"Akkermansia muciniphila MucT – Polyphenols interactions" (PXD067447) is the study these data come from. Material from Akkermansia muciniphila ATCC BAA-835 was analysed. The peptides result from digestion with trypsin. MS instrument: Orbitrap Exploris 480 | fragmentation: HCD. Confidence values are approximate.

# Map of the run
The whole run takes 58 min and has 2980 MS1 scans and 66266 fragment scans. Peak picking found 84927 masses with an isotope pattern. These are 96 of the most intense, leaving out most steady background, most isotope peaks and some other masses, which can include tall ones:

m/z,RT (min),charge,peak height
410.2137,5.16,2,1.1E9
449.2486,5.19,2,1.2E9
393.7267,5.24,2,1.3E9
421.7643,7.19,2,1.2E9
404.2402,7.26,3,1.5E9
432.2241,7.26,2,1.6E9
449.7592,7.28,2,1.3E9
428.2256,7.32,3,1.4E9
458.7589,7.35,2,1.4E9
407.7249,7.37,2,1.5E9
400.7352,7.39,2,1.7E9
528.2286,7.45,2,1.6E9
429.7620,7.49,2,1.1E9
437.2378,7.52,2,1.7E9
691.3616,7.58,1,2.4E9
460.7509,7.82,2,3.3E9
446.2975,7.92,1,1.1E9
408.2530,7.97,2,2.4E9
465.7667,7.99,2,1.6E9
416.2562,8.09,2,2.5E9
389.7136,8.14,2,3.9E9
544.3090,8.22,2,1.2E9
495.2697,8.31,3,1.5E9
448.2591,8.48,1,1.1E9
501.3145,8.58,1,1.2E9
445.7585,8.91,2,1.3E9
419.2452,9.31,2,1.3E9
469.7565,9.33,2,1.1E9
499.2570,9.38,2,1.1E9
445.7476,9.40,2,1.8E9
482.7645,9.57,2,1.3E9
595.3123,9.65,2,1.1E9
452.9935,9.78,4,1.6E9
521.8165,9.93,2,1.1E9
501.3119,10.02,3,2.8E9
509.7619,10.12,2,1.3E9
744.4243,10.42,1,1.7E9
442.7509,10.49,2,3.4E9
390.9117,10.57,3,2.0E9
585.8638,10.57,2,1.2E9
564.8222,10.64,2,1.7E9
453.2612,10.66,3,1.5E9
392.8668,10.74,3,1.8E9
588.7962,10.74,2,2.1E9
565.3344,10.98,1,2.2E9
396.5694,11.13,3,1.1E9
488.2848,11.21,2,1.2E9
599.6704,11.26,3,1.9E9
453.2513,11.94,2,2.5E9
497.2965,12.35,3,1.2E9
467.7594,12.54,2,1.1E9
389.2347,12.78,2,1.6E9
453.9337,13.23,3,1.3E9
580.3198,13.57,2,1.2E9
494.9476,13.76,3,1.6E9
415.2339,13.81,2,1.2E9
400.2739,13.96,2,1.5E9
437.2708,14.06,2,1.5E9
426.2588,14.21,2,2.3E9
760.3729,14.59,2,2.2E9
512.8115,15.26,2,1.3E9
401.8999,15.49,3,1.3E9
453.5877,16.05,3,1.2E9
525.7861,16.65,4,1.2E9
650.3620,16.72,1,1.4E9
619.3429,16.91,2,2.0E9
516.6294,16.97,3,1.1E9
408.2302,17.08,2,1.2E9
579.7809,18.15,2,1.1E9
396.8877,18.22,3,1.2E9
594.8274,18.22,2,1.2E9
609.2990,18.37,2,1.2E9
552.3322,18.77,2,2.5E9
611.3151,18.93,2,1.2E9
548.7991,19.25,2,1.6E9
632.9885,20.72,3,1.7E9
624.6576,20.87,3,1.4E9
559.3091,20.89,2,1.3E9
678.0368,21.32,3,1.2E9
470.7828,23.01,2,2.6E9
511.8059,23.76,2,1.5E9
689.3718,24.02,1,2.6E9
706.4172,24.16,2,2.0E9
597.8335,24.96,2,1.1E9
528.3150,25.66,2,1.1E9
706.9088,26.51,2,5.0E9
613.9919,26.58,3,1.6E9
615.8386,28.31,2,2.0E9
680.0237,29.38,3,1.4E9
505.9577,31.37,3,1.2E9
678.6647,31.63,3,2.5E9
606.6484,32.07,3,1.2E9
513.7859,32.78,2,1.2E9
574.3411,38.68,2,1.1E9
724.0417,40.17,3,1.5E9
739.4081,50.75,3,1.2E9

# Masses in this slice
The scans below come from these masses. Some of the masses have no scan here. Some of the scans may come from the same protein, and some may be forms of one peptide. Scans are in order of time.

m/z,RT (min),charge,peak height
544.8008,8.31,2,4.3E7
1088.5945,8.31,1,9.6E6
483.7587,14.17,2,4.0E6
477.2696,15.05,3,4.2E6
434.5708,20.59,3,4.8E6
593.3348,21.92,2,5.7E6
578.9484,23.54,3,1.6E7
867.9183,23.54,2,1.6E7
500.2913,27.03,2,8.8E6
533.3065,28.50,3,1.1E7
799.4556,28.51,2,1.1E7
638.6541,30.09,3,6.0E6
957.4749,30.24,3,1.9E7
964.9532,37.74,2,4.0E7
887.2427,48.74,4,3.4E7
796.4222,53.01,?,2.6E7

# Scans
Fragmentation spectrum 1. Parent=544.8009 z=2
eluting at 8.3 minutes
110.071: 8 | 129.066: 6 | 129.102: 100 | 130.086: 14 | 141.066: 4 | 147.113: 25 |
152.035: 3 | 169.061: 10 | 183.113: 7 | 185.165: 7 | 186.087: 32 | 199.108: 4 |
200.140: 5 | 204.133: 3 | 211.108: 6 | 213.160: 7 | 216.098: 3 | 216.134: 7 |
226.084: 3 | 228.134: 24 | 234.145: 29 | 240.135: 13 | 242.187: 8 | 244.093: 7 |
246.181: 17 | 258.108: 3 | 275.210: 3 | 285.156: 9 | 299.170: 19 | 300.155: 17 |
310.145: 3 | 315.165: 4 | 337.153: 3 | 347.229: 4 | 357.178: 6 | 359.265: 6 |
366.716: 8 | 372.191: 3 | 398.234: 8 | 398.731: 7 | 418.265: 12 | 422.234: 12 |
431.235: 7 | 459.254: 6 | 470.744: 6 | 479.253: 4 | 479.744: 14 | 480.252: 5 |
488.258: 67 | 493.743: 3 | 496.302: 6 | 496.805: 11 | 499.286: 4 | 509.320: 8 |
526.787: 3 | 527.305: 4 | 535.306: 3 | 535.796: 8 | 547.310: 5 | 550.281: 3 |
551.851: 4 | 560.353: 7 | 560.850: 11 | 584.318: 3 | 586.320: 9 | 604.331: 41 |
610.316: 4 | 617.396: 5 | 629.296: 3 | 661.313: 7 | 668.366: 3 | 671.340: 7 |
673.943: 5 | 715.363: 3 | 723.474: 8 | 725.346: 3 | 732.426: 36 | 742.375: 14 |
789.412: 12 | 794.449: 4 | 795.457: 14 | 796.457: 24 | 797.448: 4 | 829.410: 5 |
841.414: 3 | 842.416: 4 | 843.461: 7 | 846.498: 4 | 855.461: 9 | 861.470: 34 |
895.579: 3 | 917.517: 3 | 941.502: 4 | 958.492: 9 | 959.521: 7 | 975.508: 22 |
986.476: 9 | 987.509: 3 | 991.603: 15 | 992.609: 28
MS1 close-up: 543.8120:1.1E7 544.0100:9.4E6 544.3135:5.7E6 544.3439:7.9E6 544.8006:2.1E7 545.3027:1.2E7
Annotation:
- y(1)-H2O, 129.102
- y(9)²⁺, 488.258
- y(6), 604.331
- y(7), 732.426
- y(8), 861.470
- y(2), 234.145
- y(1), 147.113
- b(2), 228.134
- y(9), 975.508
- b(7), 742.375
- y(9)-NH3²⁺, 479.744
- y(1)-NH3, 130.086
- y(8)-H2O²⁺, 422.234
- y(4), 418.265
- y(6)-H2O, 586.320
- b(8), 855.461
- y(9)-NH3, 958.492
- p-H2O²⁺, 535.796
- y(7)²⁺, 366.716
- y(8)²⁺, 431.235
- y(8)-H2O, 843.461
- y(2)-H2O, 216.134
- NE internal, 244.093
- b(6), 671.340
- b(3), 357.178
- b(2)-NH3, 211.108
- y(5), 547.310
- a(2), 200.140
- y(3), 347.229
- y(9)-H2O²⁺, 479.253
- EKG internal, 315.165
- NE-CO internal, 216.098
- NE-H2O internal, 226.084
- b(7)-NH3, 725.346
- GEA internal, 258.108
Candidates, best first: {"INEKGEALSK": "very strong"}
Source protein: Mucin-associated surface protein (MASP) (Amuc_0866, B2UQG4)

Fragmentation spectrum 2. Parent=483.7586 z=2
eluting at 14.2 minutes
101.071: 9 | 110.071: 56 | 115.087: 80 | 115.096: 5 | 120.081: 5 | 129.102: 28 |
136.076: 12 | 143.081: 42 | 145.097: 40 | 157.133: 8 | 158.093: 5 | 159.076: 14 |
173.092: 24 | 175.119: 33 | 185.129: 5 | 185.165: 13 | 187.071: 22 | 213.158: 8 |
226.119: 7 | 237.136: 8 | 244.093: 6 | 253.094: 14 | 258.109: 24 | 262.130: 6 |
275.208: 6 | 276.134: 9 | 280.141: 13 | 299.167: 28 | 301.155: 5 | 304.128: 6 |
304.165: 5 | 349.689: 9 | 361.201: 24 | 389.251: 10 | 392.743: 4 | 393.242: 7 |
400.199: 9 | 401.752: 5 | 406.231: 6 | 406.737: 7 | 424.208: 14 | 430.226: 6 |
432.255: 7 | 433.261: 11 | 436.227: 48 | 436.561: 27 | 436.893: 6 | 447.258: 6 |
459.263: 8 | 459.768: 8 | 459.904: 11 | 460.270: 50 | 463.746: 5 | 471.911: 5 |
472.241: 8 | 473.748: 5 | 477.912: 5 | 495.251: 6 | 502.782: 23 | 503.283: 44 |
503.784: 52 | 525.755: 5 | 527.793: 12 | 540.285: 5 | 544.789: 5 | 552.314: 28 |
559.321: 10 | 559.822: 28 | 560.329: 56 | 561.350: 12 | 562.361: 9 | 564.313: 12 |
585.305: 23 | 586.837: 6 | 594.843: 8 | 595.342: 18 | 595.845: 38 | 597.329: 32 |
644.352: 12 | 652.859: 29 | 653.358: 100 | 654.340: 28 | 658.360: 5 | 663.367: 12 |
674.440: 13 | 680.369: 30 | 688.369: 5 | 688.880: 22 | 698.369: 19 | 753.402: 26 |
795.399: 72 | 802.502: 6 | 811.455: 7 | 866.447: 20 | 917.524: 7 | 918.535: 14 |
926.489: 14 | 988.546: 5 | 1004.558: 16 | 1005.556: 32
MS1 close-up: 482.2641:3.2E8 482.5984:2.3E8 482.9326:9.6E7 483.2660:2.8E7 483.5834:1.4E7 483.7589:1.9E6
Annotation: no ion series assigned
Candidates, best first: unknown
A peptide near this m/z would explain some peaks: AAHDKDLTHVWR [z=3] - b(2) 143.081, y(1) 175.119, b(3) 280.141, y(2) 361.201, y(3) 460.270, y(4) 597.329, y(5) 698.369, y(6) 811.455, y(7) 926.489

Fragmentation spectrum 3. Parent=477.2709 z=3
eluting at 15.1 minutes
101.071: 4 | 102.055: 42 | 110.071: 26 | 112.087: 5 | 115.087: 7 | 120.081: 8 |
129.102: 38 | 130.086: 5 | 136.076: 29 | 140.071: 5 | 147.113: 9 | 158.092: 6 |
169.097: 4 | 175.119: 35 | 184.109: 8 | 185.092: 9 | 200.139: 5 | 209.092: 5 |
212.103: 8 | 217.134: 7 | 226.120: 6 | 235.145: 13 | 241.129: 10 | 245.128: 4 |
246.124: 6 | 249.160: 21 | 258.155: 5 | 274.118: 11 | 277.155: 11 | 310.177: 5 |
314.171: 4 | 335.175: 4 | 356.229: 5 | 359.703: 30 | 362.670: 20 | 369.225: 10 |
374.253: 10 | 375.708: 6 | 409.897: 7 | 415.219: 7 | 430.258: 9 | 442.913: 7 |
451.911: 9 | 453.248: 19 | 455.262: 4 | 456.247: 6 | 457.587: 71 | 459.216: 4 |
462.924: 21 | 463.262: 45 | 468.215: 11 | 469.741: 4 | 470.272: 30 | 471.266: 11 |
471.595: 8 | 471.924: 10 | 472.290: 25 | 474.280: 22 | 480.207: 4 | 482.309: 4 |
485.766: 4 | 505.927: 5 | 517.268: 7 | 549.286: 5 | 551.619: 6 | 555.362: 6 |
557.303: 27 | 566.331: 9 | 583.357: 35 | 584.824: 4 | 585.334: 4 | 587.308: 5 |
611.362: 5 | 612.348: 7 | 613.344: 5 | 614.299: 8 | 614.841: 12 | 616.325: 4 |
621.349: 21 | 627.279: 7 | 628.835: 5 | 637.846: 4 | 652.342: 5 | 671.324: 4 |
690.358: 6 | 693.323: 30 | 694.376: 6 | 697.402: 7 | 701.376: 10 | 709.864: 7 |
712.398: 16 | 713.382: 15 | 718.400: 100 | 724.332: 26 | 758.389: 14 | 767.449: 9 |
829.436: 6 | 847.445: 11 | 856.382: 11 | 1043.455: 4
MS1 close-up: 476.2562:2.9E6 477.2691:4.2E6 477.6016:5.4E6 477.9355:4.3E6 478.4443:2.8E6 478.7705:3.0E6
Annotation:
- y(6), 718.400
- immonium E, 102.055
- b(6), 583.357
- y(1), 175.119
- b(5), 470.272
- y(6)²⁺, 359.703
- y(4), 474.280
- y(5), 621.349
- b(5)-NH3, 453.248
- b(7), 712.398
- y(7), 847.445
- p-H2O³⁺, 471.266
- y(6)-NH3, 701.376
- b(6)-NH3, 566.331
- b(3)-H2O²⁺, 120.081
- p-NH3³⁺, 471.595
- y(7)-H2O²⁺, 415.219
- a(6), 555.362
- VNIE internal, 456.247
- y(1)-NH3, 158.092
- y(7)-H2O, 829.436
- immonium R-NH3, 112.087
- b(2), 200.139
- b(4), 356.229
Candidates, best first: {"KAGVNIEPFNGKR": "very strong"}
Source protein: Cardiolipin synthase (Amuc_2033, B2UP72)

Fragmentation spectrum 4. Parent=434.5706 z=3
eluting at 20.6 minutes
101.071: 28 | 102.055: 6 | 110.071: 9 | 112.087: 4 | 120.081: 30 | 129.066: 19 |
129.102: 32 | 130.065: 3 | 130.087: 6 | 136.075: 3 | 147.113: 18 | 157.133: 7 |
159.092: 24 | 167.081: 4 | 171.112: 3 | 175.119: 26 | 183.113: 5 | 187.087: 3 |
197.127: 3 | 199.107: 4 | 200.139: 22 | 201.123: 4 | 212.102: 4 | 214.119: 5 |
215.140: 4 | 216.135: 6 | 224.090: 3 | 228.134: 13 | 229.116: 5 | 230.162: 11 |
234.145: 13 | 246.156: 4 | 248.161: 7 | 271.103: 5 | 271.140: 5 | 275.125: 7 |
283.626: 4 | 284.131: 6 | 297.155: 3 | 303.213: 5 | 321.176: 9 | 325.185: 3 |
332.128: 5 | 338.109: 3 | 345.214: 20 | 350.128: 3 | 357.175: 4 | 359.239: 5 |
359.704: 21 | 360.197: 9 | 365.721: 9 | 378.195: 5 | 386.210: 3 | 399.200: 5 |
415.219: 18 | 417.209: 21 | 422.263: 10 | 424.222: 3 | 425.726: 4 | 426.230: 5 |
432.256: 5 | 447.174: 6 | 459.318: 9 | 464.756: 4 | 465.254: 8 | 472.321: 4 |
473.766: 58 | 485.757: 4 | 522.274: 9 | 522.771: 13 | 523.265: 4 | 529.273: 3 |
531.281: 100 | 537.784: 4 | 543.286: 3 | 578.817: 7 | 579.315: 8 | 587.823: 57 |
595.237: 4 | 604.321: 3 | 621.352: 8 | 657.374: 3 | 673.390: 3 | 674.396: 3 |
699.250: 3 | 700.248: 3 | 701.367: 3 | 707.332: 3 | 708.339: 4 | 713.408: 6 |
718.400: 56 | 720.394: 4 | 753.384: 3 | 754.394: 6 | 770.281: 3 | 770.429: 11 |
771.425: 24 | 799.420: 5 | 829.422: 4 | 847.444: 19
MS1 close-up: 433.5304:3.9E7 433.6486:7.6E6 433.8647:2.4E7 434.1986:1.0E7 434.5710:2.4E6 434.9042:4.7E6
Against scan 3, this peptide measures about 128.10 Da lighter. The peaks in common include that scan's y(1), y(5), y(6), y(6)²⁺ and y(7). Shifted by that mass: scan 3's b(4) to 228.134 (b(3) here).
Annotation:
- y(6), 718.400
- immonium F, 120.081
- a(2), 101.071
- y(1), 175.119
- a(3), 200.139
- y(6)²⁺, 359.704
- y(7), 847.444
- b(2), 129.066
- y(7)-H2O²⁺, 415.219
- b(3), 228.134
- y(5), 621.352
- immonium E, 102.055
- y(2), 303.213
- GVN internal, 271.140
- y(9)²⁺, 537.784
- immonium R-NH3, 112.087
- NIE internal, 357.175
- y(5)-NH3, 604.321
- y(7)²⁺, 424.222
- y(6)-NH3, 701.367
- y(9)-NH3²⁺, 529.273
Candidates, best first: {"AGVNIEPFNGKR": "very strong"}
Source protein: Cardiolipin synthase (Amuc_2033, B2UP72)

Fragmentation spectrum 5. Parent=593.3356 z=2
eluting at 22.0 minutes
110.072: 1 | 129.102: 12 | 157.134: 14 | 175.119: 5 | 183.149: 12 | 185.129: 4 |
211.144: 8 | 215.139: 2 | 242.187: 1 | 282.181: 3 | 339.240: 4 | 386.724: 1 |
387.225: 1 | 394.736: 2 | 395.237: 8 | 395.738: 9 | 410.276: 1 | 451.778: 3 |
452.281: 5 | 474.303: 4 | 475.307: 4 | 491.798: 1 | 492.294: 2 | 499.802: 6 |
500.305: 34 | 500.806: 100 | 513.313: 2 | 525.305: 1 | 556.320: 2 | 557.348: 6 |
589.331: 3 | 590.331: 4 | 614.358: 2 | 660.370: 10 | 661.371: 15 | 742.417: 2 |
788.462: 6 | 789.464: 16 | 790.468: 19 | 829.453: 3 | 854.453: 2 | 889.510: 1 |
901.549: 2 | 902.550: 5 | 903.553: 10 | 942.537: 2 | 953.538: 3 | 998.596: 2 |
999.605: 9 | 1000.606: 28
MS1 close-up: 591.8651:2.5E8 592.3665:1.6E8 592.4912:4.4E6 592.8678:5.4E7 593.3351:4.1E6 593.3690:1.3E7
Annotation:
- y(1), 175.119
- y(7), 829.453
- a(2), 215.139
- y(8), 942.537
- y(6), 742.417
- y(4), 513.313
- y(5), 614.358
Candidates, best first: {"EILSQTPQIR picked at isotope +1": "strong"}
Source protein: DNA polymerase beta domain protein region (Amuc_1691, B2UM65)

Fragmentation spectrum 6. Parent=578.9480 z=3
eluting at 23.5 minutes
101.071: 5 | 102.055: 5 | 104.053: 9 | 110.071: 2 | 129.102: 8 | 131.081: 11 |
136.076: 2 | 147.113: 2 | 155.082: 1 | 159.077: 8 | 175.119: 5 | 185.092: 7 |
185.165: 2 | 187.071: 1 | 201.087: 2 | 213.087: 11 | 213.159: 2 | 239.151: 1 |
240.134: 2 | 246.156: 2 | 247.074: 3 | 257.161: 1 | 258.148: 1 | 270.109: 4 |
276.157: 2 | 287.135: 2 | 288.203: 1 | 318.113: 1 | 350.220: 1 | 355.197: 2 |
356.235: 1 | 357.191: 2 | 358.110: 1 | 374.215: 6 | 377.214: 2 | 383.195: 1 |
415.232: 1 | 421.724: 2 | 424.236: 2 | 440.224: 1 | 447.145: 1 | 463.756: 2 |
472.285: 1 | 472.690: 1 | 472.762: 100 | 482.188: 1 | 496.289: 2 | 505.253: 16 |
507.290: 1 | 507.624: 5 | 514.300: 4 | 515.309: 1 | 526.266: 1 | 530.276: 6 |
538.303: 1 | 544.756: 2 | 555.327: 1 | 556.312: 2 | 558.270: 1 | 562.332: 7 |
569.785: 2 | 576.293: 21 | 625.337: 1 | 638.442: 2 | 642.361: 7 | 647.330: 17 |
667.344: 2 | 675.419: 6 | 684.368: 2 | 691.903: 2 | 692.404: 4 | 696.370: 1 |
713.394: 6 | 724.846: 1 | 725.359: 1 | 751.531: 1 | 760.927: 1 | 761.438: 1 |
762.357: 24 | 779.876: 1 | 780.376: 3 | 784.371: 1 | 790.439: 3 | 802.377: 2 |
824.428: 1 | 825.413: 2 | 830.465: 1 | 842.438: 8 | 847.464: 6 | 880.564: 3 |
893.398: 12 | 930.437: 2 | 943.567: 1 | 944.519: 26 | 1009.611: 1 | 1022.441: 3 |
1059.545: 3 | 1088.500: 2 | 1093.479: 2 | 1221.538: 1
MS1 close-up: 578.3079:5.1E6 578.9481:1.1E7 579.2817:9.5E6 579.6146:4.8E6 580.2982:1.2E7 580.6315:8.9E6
Annotation:
- y(7), 762.357
- y(5), 576.293
- y(6), 647.330
- y(4), 505.253
- y(8), 893.398
- a(2), 131.081
- immonium M, 104.053
- b(2), 159.077
- b(8), 842.438
- b(6), 642.361
- y(3), 374.215
- b(7), 713.394
- immonium E, 102.055
- y(1), 175.119
- immonium Q, 101.071
- b(5), 514.300
- b(3)-NH3, 270.109
- MD internal, 247.074
- y(9), 1022.441
- y(14)-NH3²⁺, 780.376
- y(10), 1093.479
- y(2), 246.156
- AE internal, 201.087
- b(3), 287.135
- b(5)-H2O, 496.289
- b(8)²⁺, 421.724
- y(3)-NH3, 357.191
- b(10)²⁺, 544.756
- b(10), 1088.500
- b(8)-NH3, 825.413
- b(8)-H2O, 824.428
- MDA internal, 318.113
- b(4), 415.232
- b(7)-NH3, 696.370
- y(14)-H2O²⁺, 779.876
- DA internal, 187.071
- y(11), 1221.538
- b(6)-NH3, 625.337
- QK internal, 257.161
Candidates, best first: {"SAQKVQAEMDAAMQAR": "very strong"}
Source protein: Mucin-associated surface protein (MASP) (Amuc_0866, B2UQG4)

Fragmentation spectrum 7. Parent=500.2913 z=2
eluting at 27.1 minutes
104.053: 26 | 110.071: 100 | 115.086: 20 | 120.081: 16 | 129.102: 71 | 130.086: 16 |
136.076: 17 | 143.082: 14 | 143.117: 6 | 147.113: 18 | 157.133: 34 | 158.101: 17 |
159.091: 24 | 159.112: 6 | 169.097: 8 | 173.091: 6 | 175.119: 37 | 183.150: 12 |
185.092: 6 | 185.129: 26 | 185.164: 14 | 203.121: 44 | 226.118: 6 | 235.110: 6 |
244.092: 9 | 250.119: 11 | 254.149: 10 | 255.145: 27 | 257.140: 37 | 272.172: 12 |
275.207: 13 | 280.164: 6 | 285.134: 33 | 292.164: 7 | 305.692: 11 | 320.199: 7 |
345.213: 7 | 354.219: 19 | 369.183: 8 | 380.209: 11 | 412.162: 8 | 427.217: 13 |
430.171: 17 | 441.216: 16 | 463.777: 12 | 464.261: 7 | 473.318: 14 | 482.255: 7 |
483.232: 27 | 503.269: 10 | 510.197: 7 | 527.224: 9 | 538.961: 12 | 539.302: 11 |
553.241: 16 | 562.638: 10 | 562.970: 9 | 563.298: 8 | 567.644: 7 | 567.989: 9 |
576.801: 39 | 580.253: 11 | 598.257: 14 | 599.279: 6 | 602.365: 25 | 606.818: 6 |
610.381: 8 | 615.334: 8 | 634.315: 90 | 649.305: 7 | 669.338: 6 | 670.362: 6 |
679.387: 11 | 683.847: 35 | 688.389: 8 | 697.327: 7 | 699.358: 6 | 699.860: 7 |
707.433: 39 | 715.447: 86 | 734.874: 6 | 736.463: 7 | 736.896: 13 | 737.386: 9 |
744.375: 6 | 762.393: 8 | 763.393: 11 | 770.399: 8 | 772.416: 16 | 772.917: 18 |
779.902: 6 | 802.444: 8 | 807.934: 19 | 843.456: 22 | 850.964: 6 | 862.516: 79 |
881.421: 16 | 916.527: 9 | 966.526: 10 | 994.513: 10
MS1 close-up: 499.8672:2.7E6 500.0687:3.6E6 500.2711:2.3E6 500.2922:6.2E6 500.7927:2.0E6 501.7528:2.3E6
Annotation:
- immonium H, 110.071
- y(6), 715.447
- y(7), 862.516
- y(1), 175.119
- a(2), 257.140
- b(2), 285.134
- y(5), 602.365
- immonium F, 120.081
- b(3)-H2O, 380.209
Candidates, best first: {"HFLSNILR": "strong"}
Source protein: Cardiolipin synthase (Amuc_2033, B2UP72)

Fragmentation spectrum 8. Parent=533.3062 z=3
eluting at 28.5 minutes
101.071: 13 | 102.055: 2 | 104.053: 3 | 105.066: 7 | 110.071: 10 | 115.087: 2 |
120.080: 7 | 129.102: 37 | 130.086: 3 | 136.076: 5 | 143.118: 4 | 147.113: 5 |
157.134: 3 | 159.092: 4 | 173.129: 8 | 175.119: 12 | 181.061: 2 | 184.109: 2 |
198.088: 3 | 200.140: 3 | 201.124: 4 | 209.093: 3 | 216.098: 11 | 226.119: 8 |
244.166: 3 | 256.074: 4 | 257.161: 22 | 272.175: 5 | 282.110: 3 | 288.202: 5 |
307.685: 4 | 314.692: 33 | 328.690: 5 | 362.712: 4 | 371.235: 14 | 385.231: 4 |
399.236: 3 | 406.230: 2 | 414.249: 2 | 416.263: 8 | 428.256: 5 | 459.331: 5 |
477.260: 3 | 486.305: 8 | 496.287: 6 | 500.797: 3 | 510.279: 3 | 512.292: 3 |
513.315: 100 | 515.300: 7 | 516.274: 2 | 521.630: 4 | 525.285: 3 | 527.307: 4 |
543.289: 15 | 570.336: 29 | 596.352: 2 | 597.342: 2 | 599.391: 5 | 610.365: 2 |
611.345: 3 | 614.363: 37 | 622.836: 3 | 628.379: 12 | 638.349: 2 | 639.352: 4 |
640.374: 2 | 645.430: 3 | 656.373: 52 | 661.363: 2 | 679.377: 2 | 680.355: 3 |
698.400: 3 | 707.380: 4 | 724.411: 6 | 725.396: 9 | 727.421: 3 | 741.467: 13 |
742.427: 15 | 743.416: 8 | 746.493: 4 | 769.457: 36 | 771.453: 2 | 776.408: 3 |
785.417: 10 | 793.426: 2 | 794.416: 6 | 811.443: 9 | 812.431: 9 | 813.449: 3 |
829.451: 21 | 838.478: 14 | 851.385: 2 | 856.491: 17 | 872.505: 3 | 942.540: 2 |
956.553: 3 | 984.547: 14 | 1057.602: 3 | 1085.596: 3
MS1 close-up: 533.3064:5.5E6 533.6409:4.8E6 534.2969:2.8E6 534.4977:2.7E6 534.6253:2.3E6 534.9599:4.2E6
Annotation:
- y(4), 513.315
- b(6), 656.373
- y(5), 614.363
- b(7), 769.457
- y(4)²⁺, 257.161
- y(7), 829.451
- b(8), 856.491
- b(5), 543.289
- y(6), 742.427
- b(9), 984.547
- b(8)-H2O, 838.478
- a(7), 741.467
- immonium Q, 101.071
- y(1), 175.119
- a(6), 628.379
- SQ internal, 216.098
- y(6)-NH3, 725.396
- y(7)-H2O, 811.443
- y(7)-NH3, 812.431
- y(3), 416.263
- LS-CO internal, 173.129
- PQ internal, 226.119
- y(4)-NH3, 496.287
- y(6)-H2O, 724.411
- b(6)²⁺, 328.690
- y(2), 288.202
- b(7)²⁺, 385.231
- y(6)-H2O²⁺, 362.712
- LS internal, 201.124
- p-H2O³⁺, 527.307
- y(5)²⁺, 307.685
- b(6)-NH3, 639.352
- a(9), 956.553
- a(10), 1057.602
- y(3)-NH3, 399.236
- b(10), 1085.596
- SQ-H2O internal, 198.088
- y(12)²⁺, 727.421
- immonium E, 102.055
- b(4), 414.249
- y(7)-H2O²⁺, 406.230
- y(8), 942.540
- y(5)-NH3, 597.342
- y(5)-H2O, 596.352
Candidates, best first: {"SGIREILSQTPQIR": "very strong"}
Source protein: DNA polymerase beta domain protein region (Amuc_1691, B2UM65)

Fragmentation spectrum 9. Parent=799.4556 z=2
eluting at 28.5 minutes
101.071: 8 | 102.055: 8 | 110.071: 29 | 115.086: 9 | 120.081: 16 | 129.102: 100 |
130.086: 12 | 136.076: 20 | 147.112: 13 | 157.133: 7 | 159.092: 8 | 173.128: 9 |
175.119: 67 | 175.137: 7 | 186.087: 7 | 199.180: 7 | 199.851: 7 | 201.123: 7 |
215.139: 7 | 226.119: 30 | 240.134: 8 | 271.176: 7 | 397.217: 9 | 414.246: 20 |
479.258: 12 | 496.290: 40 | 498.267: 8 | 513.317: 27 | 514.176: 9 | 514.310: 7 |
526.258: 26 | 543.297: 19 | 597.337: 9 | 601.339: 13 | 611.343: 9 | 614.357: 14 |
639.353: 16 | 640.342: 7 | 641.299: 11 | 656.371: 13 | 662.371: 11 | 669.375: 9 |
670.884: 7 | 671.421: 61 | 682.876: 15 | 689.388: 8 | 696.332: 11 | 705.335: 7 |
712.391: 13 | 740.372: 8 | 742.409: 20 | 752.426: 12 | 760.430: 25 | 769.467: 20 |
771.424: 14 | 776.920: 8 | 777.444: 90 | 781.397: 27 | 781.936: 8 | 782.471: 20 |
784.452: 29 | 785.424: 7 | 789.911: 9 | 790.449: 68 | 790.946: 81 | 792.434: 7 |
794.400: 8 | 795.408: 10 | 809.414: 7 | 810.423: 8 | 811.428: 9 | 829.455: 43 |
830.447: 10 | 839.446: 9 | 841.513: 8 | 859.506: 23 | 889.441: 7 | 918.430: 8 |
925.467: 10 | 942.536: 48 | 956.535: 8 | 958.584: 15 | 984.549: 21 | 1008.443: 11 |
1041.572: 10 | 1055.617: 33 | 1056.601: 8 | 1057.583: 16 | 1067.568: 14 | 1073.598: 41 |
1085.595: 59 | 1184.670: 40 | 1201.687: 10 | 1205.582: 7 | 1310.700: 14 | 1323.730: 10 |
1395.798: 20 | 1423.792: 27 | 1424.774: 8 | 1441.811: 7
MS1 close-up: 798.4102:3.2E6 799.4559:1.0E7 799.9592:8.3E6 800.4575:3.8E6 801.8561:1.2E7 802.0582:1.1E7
Same neutral mass as scan 8, in a different charge state and at about the same time. Shared peaks include that scan's b(9), b(10), y(1), y(4), y(5), y(6), y(7) and y(8).
Annotation:
- p-NH3²⁺, 790.946
- p-H2O²⁺, 790.449
- y(1), 175.119
- b(10), 1085.595
- y(8), 942.536
- y(7), 829.455
- y(4)-NH3, 496.290
- y(10), 1184.670
- y(9), 1055.617
- PQ internal, 226.119
- b(13), 1423.792
- y(4), 513.317
- b(5)-NH3, 526.258
- b(9), 984.549
- b(7), 769.467
- b(4), 414.246
- y(6), 742.409
- a(13), 1395.798
- b(5), 543.297
- b(6)-NH3, 639.353
- b(12), 1310.700
- b(10)-H2O, 1067.568
- y(5), 614.357
- b(6), 656.371
- b(13)²⁺, 712.391
- b(7)-NH3, 752.426
- y(11)-NH3²⁺, 662.371
- y(11)-NH3, 1323.730
- b(4)-NH3, 397.217
- y(7)-H2O, 811.428
- b(8)-NH3, 839.446
- LS-CO internal, 173.128
- y(5)-NH3, 597.337
- immonium Q, 101.071
- b(3)-H2O, 240.134
- immonium E, 102.055
- y(2)-NH3, 271.176
- LS internal, 201.123
- y(11)²⁺, 670.884
Candidates, best first: {"SGIREILSQTPQIR": "very strong"}
Source protein: DNA polymerase beta domain protein region (Amuc_1691, B2UM65)

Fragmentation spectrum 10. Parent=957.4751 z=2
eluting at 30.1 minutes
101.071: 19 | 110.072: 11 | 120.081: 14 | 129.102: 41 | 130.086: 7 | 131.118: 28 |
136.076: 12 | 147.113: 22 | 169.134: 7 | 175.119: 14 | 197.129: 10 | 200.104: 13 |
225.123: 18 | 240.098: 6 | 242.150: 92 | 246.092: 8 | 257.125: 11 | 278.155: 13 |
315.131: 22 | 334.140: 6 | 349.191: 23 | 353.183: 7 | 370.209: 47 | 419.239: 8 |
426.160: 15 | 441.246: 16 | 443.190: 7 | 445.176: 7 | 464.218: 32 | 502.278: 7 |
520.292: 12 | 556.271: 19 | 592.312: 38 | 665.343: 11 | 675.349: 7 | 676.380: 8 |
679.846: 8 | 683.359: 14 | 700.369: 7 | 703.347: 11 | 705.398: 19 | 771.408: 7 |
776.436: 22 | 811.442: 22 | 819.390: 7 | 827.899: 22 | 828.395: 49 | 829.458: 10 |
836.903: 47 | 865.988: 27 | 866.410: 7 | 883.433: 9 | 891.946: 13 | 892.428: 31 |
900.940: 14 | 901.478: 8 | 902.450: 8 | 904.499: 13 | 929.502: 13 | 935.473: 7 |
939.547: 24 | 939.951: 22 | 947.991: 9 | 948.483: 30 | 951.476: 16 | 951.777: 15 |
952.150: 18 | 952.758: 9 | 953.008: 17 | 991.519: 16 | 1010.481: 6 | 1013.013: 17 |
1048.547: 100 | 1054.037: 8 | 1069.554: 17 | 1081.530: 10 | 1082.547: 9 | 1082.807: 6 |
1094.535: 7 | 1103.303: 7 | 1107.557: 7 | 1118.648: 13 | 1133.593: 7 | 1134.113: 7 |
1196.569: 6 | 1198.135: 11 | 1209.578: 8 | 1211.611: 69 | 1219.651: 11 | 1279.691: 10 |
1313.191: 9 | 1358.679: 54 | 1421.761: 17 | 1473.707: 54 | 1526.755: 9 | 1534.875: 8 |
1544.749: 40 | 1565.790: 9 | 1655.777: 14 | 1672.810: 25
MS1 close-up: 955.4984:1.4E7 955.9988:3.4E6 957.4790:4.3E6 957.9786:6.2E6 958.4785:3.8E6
Annotation:
- y(10), 1048.547
- b(2), 242.150
- y(11), 1211.611
- y(12), 1358.679
- y(13), 1473.707
- y(15)-NH3²⁺, 828.395
- b(3), 370.209
- y(15)²⁺, 836.903
- y(1)-H2O, 129.102
- y(14), 1544.749
- y(5), 592.312
- y(4), 464.218
- y(16)-NH3²⁺, 892.428
- p-H2O²⁺, 948.483
- y(15), 1672.810
- y(3), 349.191
- y(15)-H2O²⁺, 827.899
- y(7), 776.436
- QAD internal, 315.131
- y(1), 147.113
- b(5), 556.271
- y(6), 705.398
- immonium Q, 101.071
- b(2)-NH3, 225.123
- b(4), 441.246
- y(9), 991.519
- y(16)²⁺, 900.940
- y(15)-NH3, 1655.777
- immonium F, 120.081
- y(8), 904.499
- y(2), 278.155
- QA internal, 200.104
- immonium Y, 136.076
- QQ internal, 257.125
- b(6), 703.347
- y(12)²⁺, 679.846
- y(1)-NH3, 130.086
- QQAD internal, 443.190
- b(7), 866.410
- a(6), 675.349
- b(3)-NH3, 353.183
- ADF internal, 334.140
Candidates, best first: {"LQQADFYGSQALKDAMK": "very strong"}
Source protein: Mucin-associated surface protein (MASP) (Amuc_0866, B2UQG4)

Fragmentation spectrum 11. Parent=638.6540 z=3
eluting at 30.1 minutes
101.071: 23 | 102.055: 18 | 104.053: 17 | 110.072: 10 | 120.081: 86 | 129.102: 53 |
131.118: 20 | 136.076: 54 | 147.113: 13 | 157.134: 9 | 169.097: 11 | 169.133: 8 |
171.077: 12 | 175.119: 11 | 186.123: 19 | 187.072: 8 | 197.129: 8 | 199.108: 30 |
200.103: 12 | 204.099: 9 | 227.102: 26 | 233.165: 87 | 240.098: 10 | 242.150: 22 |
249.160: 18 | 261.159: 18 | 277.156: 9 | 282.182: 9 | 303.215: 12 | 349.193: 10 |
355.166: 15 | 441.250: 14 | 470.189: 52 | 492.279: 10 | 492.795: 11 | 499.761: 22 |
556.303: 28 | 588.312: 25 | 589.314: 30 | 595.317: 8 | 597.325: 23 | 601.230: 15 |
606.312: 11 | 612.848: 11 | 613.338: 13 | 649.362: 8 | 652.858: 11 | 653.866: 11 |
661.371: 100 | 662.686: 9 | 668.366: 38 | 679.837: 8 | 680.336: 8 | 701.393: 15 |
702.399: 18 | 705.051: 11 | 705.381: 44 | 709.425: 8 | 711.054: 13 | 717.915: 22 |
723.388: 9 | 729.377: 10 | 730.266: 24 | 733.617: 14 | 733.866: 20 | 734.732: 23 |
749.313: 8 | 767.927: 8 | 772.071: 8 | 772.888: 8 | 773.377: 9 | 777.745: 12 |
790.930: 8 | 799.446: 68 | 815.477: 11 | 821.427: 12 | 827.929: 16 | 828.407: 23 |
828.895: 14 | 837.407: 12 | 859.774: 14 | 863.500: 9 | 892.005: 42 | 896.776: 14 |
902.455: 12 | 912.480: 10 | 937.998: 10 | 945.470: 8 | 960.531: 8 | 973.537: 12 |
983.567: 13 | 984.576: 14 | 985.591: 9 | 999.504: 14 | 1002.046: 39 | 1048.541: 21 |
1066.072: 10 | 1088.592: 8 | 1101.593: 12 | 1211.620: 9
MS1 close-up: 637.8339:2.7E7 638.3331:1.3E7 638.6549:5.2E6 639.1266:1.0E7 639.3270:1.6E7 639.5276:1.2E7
Same neutral mass as scan 10, in a different charge state and at about the same time. Recurring here: that scan's b(2), b(4), y(1), y(3), y(10), y(11) and y(12)²⁺.
Annotation:
- immonium F, 120.081
- immonium Y, 136.076
- y(1)-H2O, 129.102
- y(15)-NH3²⁺, 828.407
- immonium Q, 101.071
- b(2), 242.150
- y(10), 1048.541
- immonium M, 104.053
- b(4), 441.250
- y(1), 147.113
- y(9)-H2O, 973.537
- y(11)²⁺, 606.312
- y(3), 349.193
- y(11), 1211.620
- y(14)²⁺, 772.888
- y(12)²⁺+i, 680.336
- y(12)²⁺, 679.837
Candidates, best first: {"LQQADFYGSQALKDAMK": "strong"}
Source protein: Mucin-associated surface protein (MASP) (Amuc_0866, B2UQG4)

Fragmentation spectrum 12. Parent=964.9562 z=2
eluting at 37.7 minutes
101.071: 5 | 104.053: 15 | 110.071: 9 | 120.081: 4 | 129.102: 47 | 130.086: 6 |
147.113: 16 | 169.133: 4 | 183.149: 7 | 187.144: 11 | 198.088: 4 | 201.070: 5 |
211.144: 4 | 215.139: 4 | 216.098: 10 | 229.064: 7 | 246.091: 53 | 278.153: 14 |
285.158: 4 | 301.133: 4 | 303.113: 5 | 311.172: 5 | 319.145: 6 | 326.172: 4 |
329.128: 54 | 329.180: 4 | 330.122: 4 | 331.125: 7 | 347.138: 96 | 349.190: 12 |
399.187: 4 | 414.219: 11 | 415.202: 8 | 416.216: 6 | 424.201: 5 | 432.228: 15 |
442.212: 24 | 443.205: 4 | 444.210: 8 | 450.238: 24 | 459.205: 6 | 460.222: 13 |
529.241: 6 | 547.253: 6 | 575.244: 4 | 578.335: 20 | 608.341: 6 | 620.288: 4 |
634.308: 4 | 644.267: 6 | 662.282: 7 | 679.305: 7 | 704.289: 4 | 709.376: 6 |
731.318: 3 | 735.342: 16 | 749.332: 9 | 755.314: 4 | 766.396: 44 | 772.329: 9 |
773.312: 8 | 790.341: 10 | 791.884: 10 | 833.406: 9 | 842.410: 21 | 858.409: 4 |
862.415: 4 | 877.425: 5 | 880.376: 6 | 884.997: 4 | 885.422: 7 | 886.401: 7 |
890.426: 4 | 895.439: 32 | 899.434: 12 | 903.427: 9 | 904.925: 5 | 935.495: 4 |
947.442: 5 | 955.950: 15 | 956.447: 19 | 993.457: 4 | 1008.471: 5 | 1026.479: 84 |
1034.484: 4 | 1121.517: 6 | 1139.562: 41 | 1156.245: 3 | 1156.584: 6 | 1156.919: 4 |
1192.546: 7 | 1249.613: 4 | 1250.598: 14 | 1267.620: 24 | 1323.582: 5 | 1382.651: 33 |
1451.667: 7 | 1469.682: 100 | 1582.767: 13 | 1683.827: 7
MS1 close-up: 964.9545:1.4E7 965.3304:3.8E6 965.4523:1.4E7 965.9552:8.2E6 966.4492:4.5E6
Annotation: no ion series assigned
Candidates, best first: unknown

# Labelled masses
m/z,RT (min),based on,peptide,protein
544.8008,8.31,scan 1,INEKGEALSK,Mucin-associated surface protein (MASP) (B2UQG4)
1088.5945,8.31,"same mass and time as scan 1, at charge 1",INEKGEALSK,Mucin-associated surface protein (MASP) (B2UQG4)
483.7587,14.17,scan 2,not assigned,-
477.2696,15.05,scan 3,KAGVNIEPFNGKR,Cardiolipin synthase (B2UP72)
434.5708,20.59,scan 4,AGVNIEPFNGKR,Cardiolipin synthase (B2UP72)
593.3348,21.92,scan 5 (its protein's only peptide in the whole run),EILSQTPQIR picked at isotope +1,DNA polymerase beta domain protein region (B2UM65) (rests on one peptide)
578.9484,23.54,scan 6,SAQKVQAEMDAAMQAR,Mucin-associated surface protein (MASP) (B2UQG4)
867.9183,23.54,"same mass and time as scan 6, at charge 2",SAQKVQAEMDAAMQAR,Mucin-associated surface protein (MASP) (B2UQG4)
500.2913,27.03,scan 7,HFLSNILR,Cardiolipin synthase (B2UP72)
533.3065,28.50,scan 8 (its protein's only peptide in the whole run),SGIREILSQTPQIR,DNA polymerase beta domain protein region (B2UM65) (rests on one peptide)
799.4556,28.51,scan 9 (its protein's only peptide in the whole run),SGIREILSQTPQIR,DNA polymerase beta domain protein region (B2UM65) (rests on one peptide)
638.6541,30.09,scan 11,LQQADFYGSQALKDAMK,Mucin-associated surface protein (MASP) (B2UQG4)
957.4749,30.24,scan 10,LQQADFYGSQALKDAMK,Mucin-associated surface protein (MASP) (B2UQG4)
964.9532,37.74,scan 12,not assigned,-
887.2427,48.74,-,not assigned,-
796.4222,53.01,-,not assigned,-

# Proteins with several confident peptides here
- Scans 1, 6, 10 and 11: 3 peptides of Mucin-associated surface protein (MASP) (Amuc_0866, B2UQG4). These scans cover residues 94-119 and 137-153 of its 191 residues.
- Scans 3, 4 and 7: 3 peptides of Cardiolipin synthase (Amuc_2033, B2UP72). These scans cover residues 198-218 of its 484 residues.
- Scans 5, 8 and 9: 2 peptides of DNA polymerase beta domain protein region (Amuc_1691, B2UM65). These scans cover residues 3-16 of its 95 residues.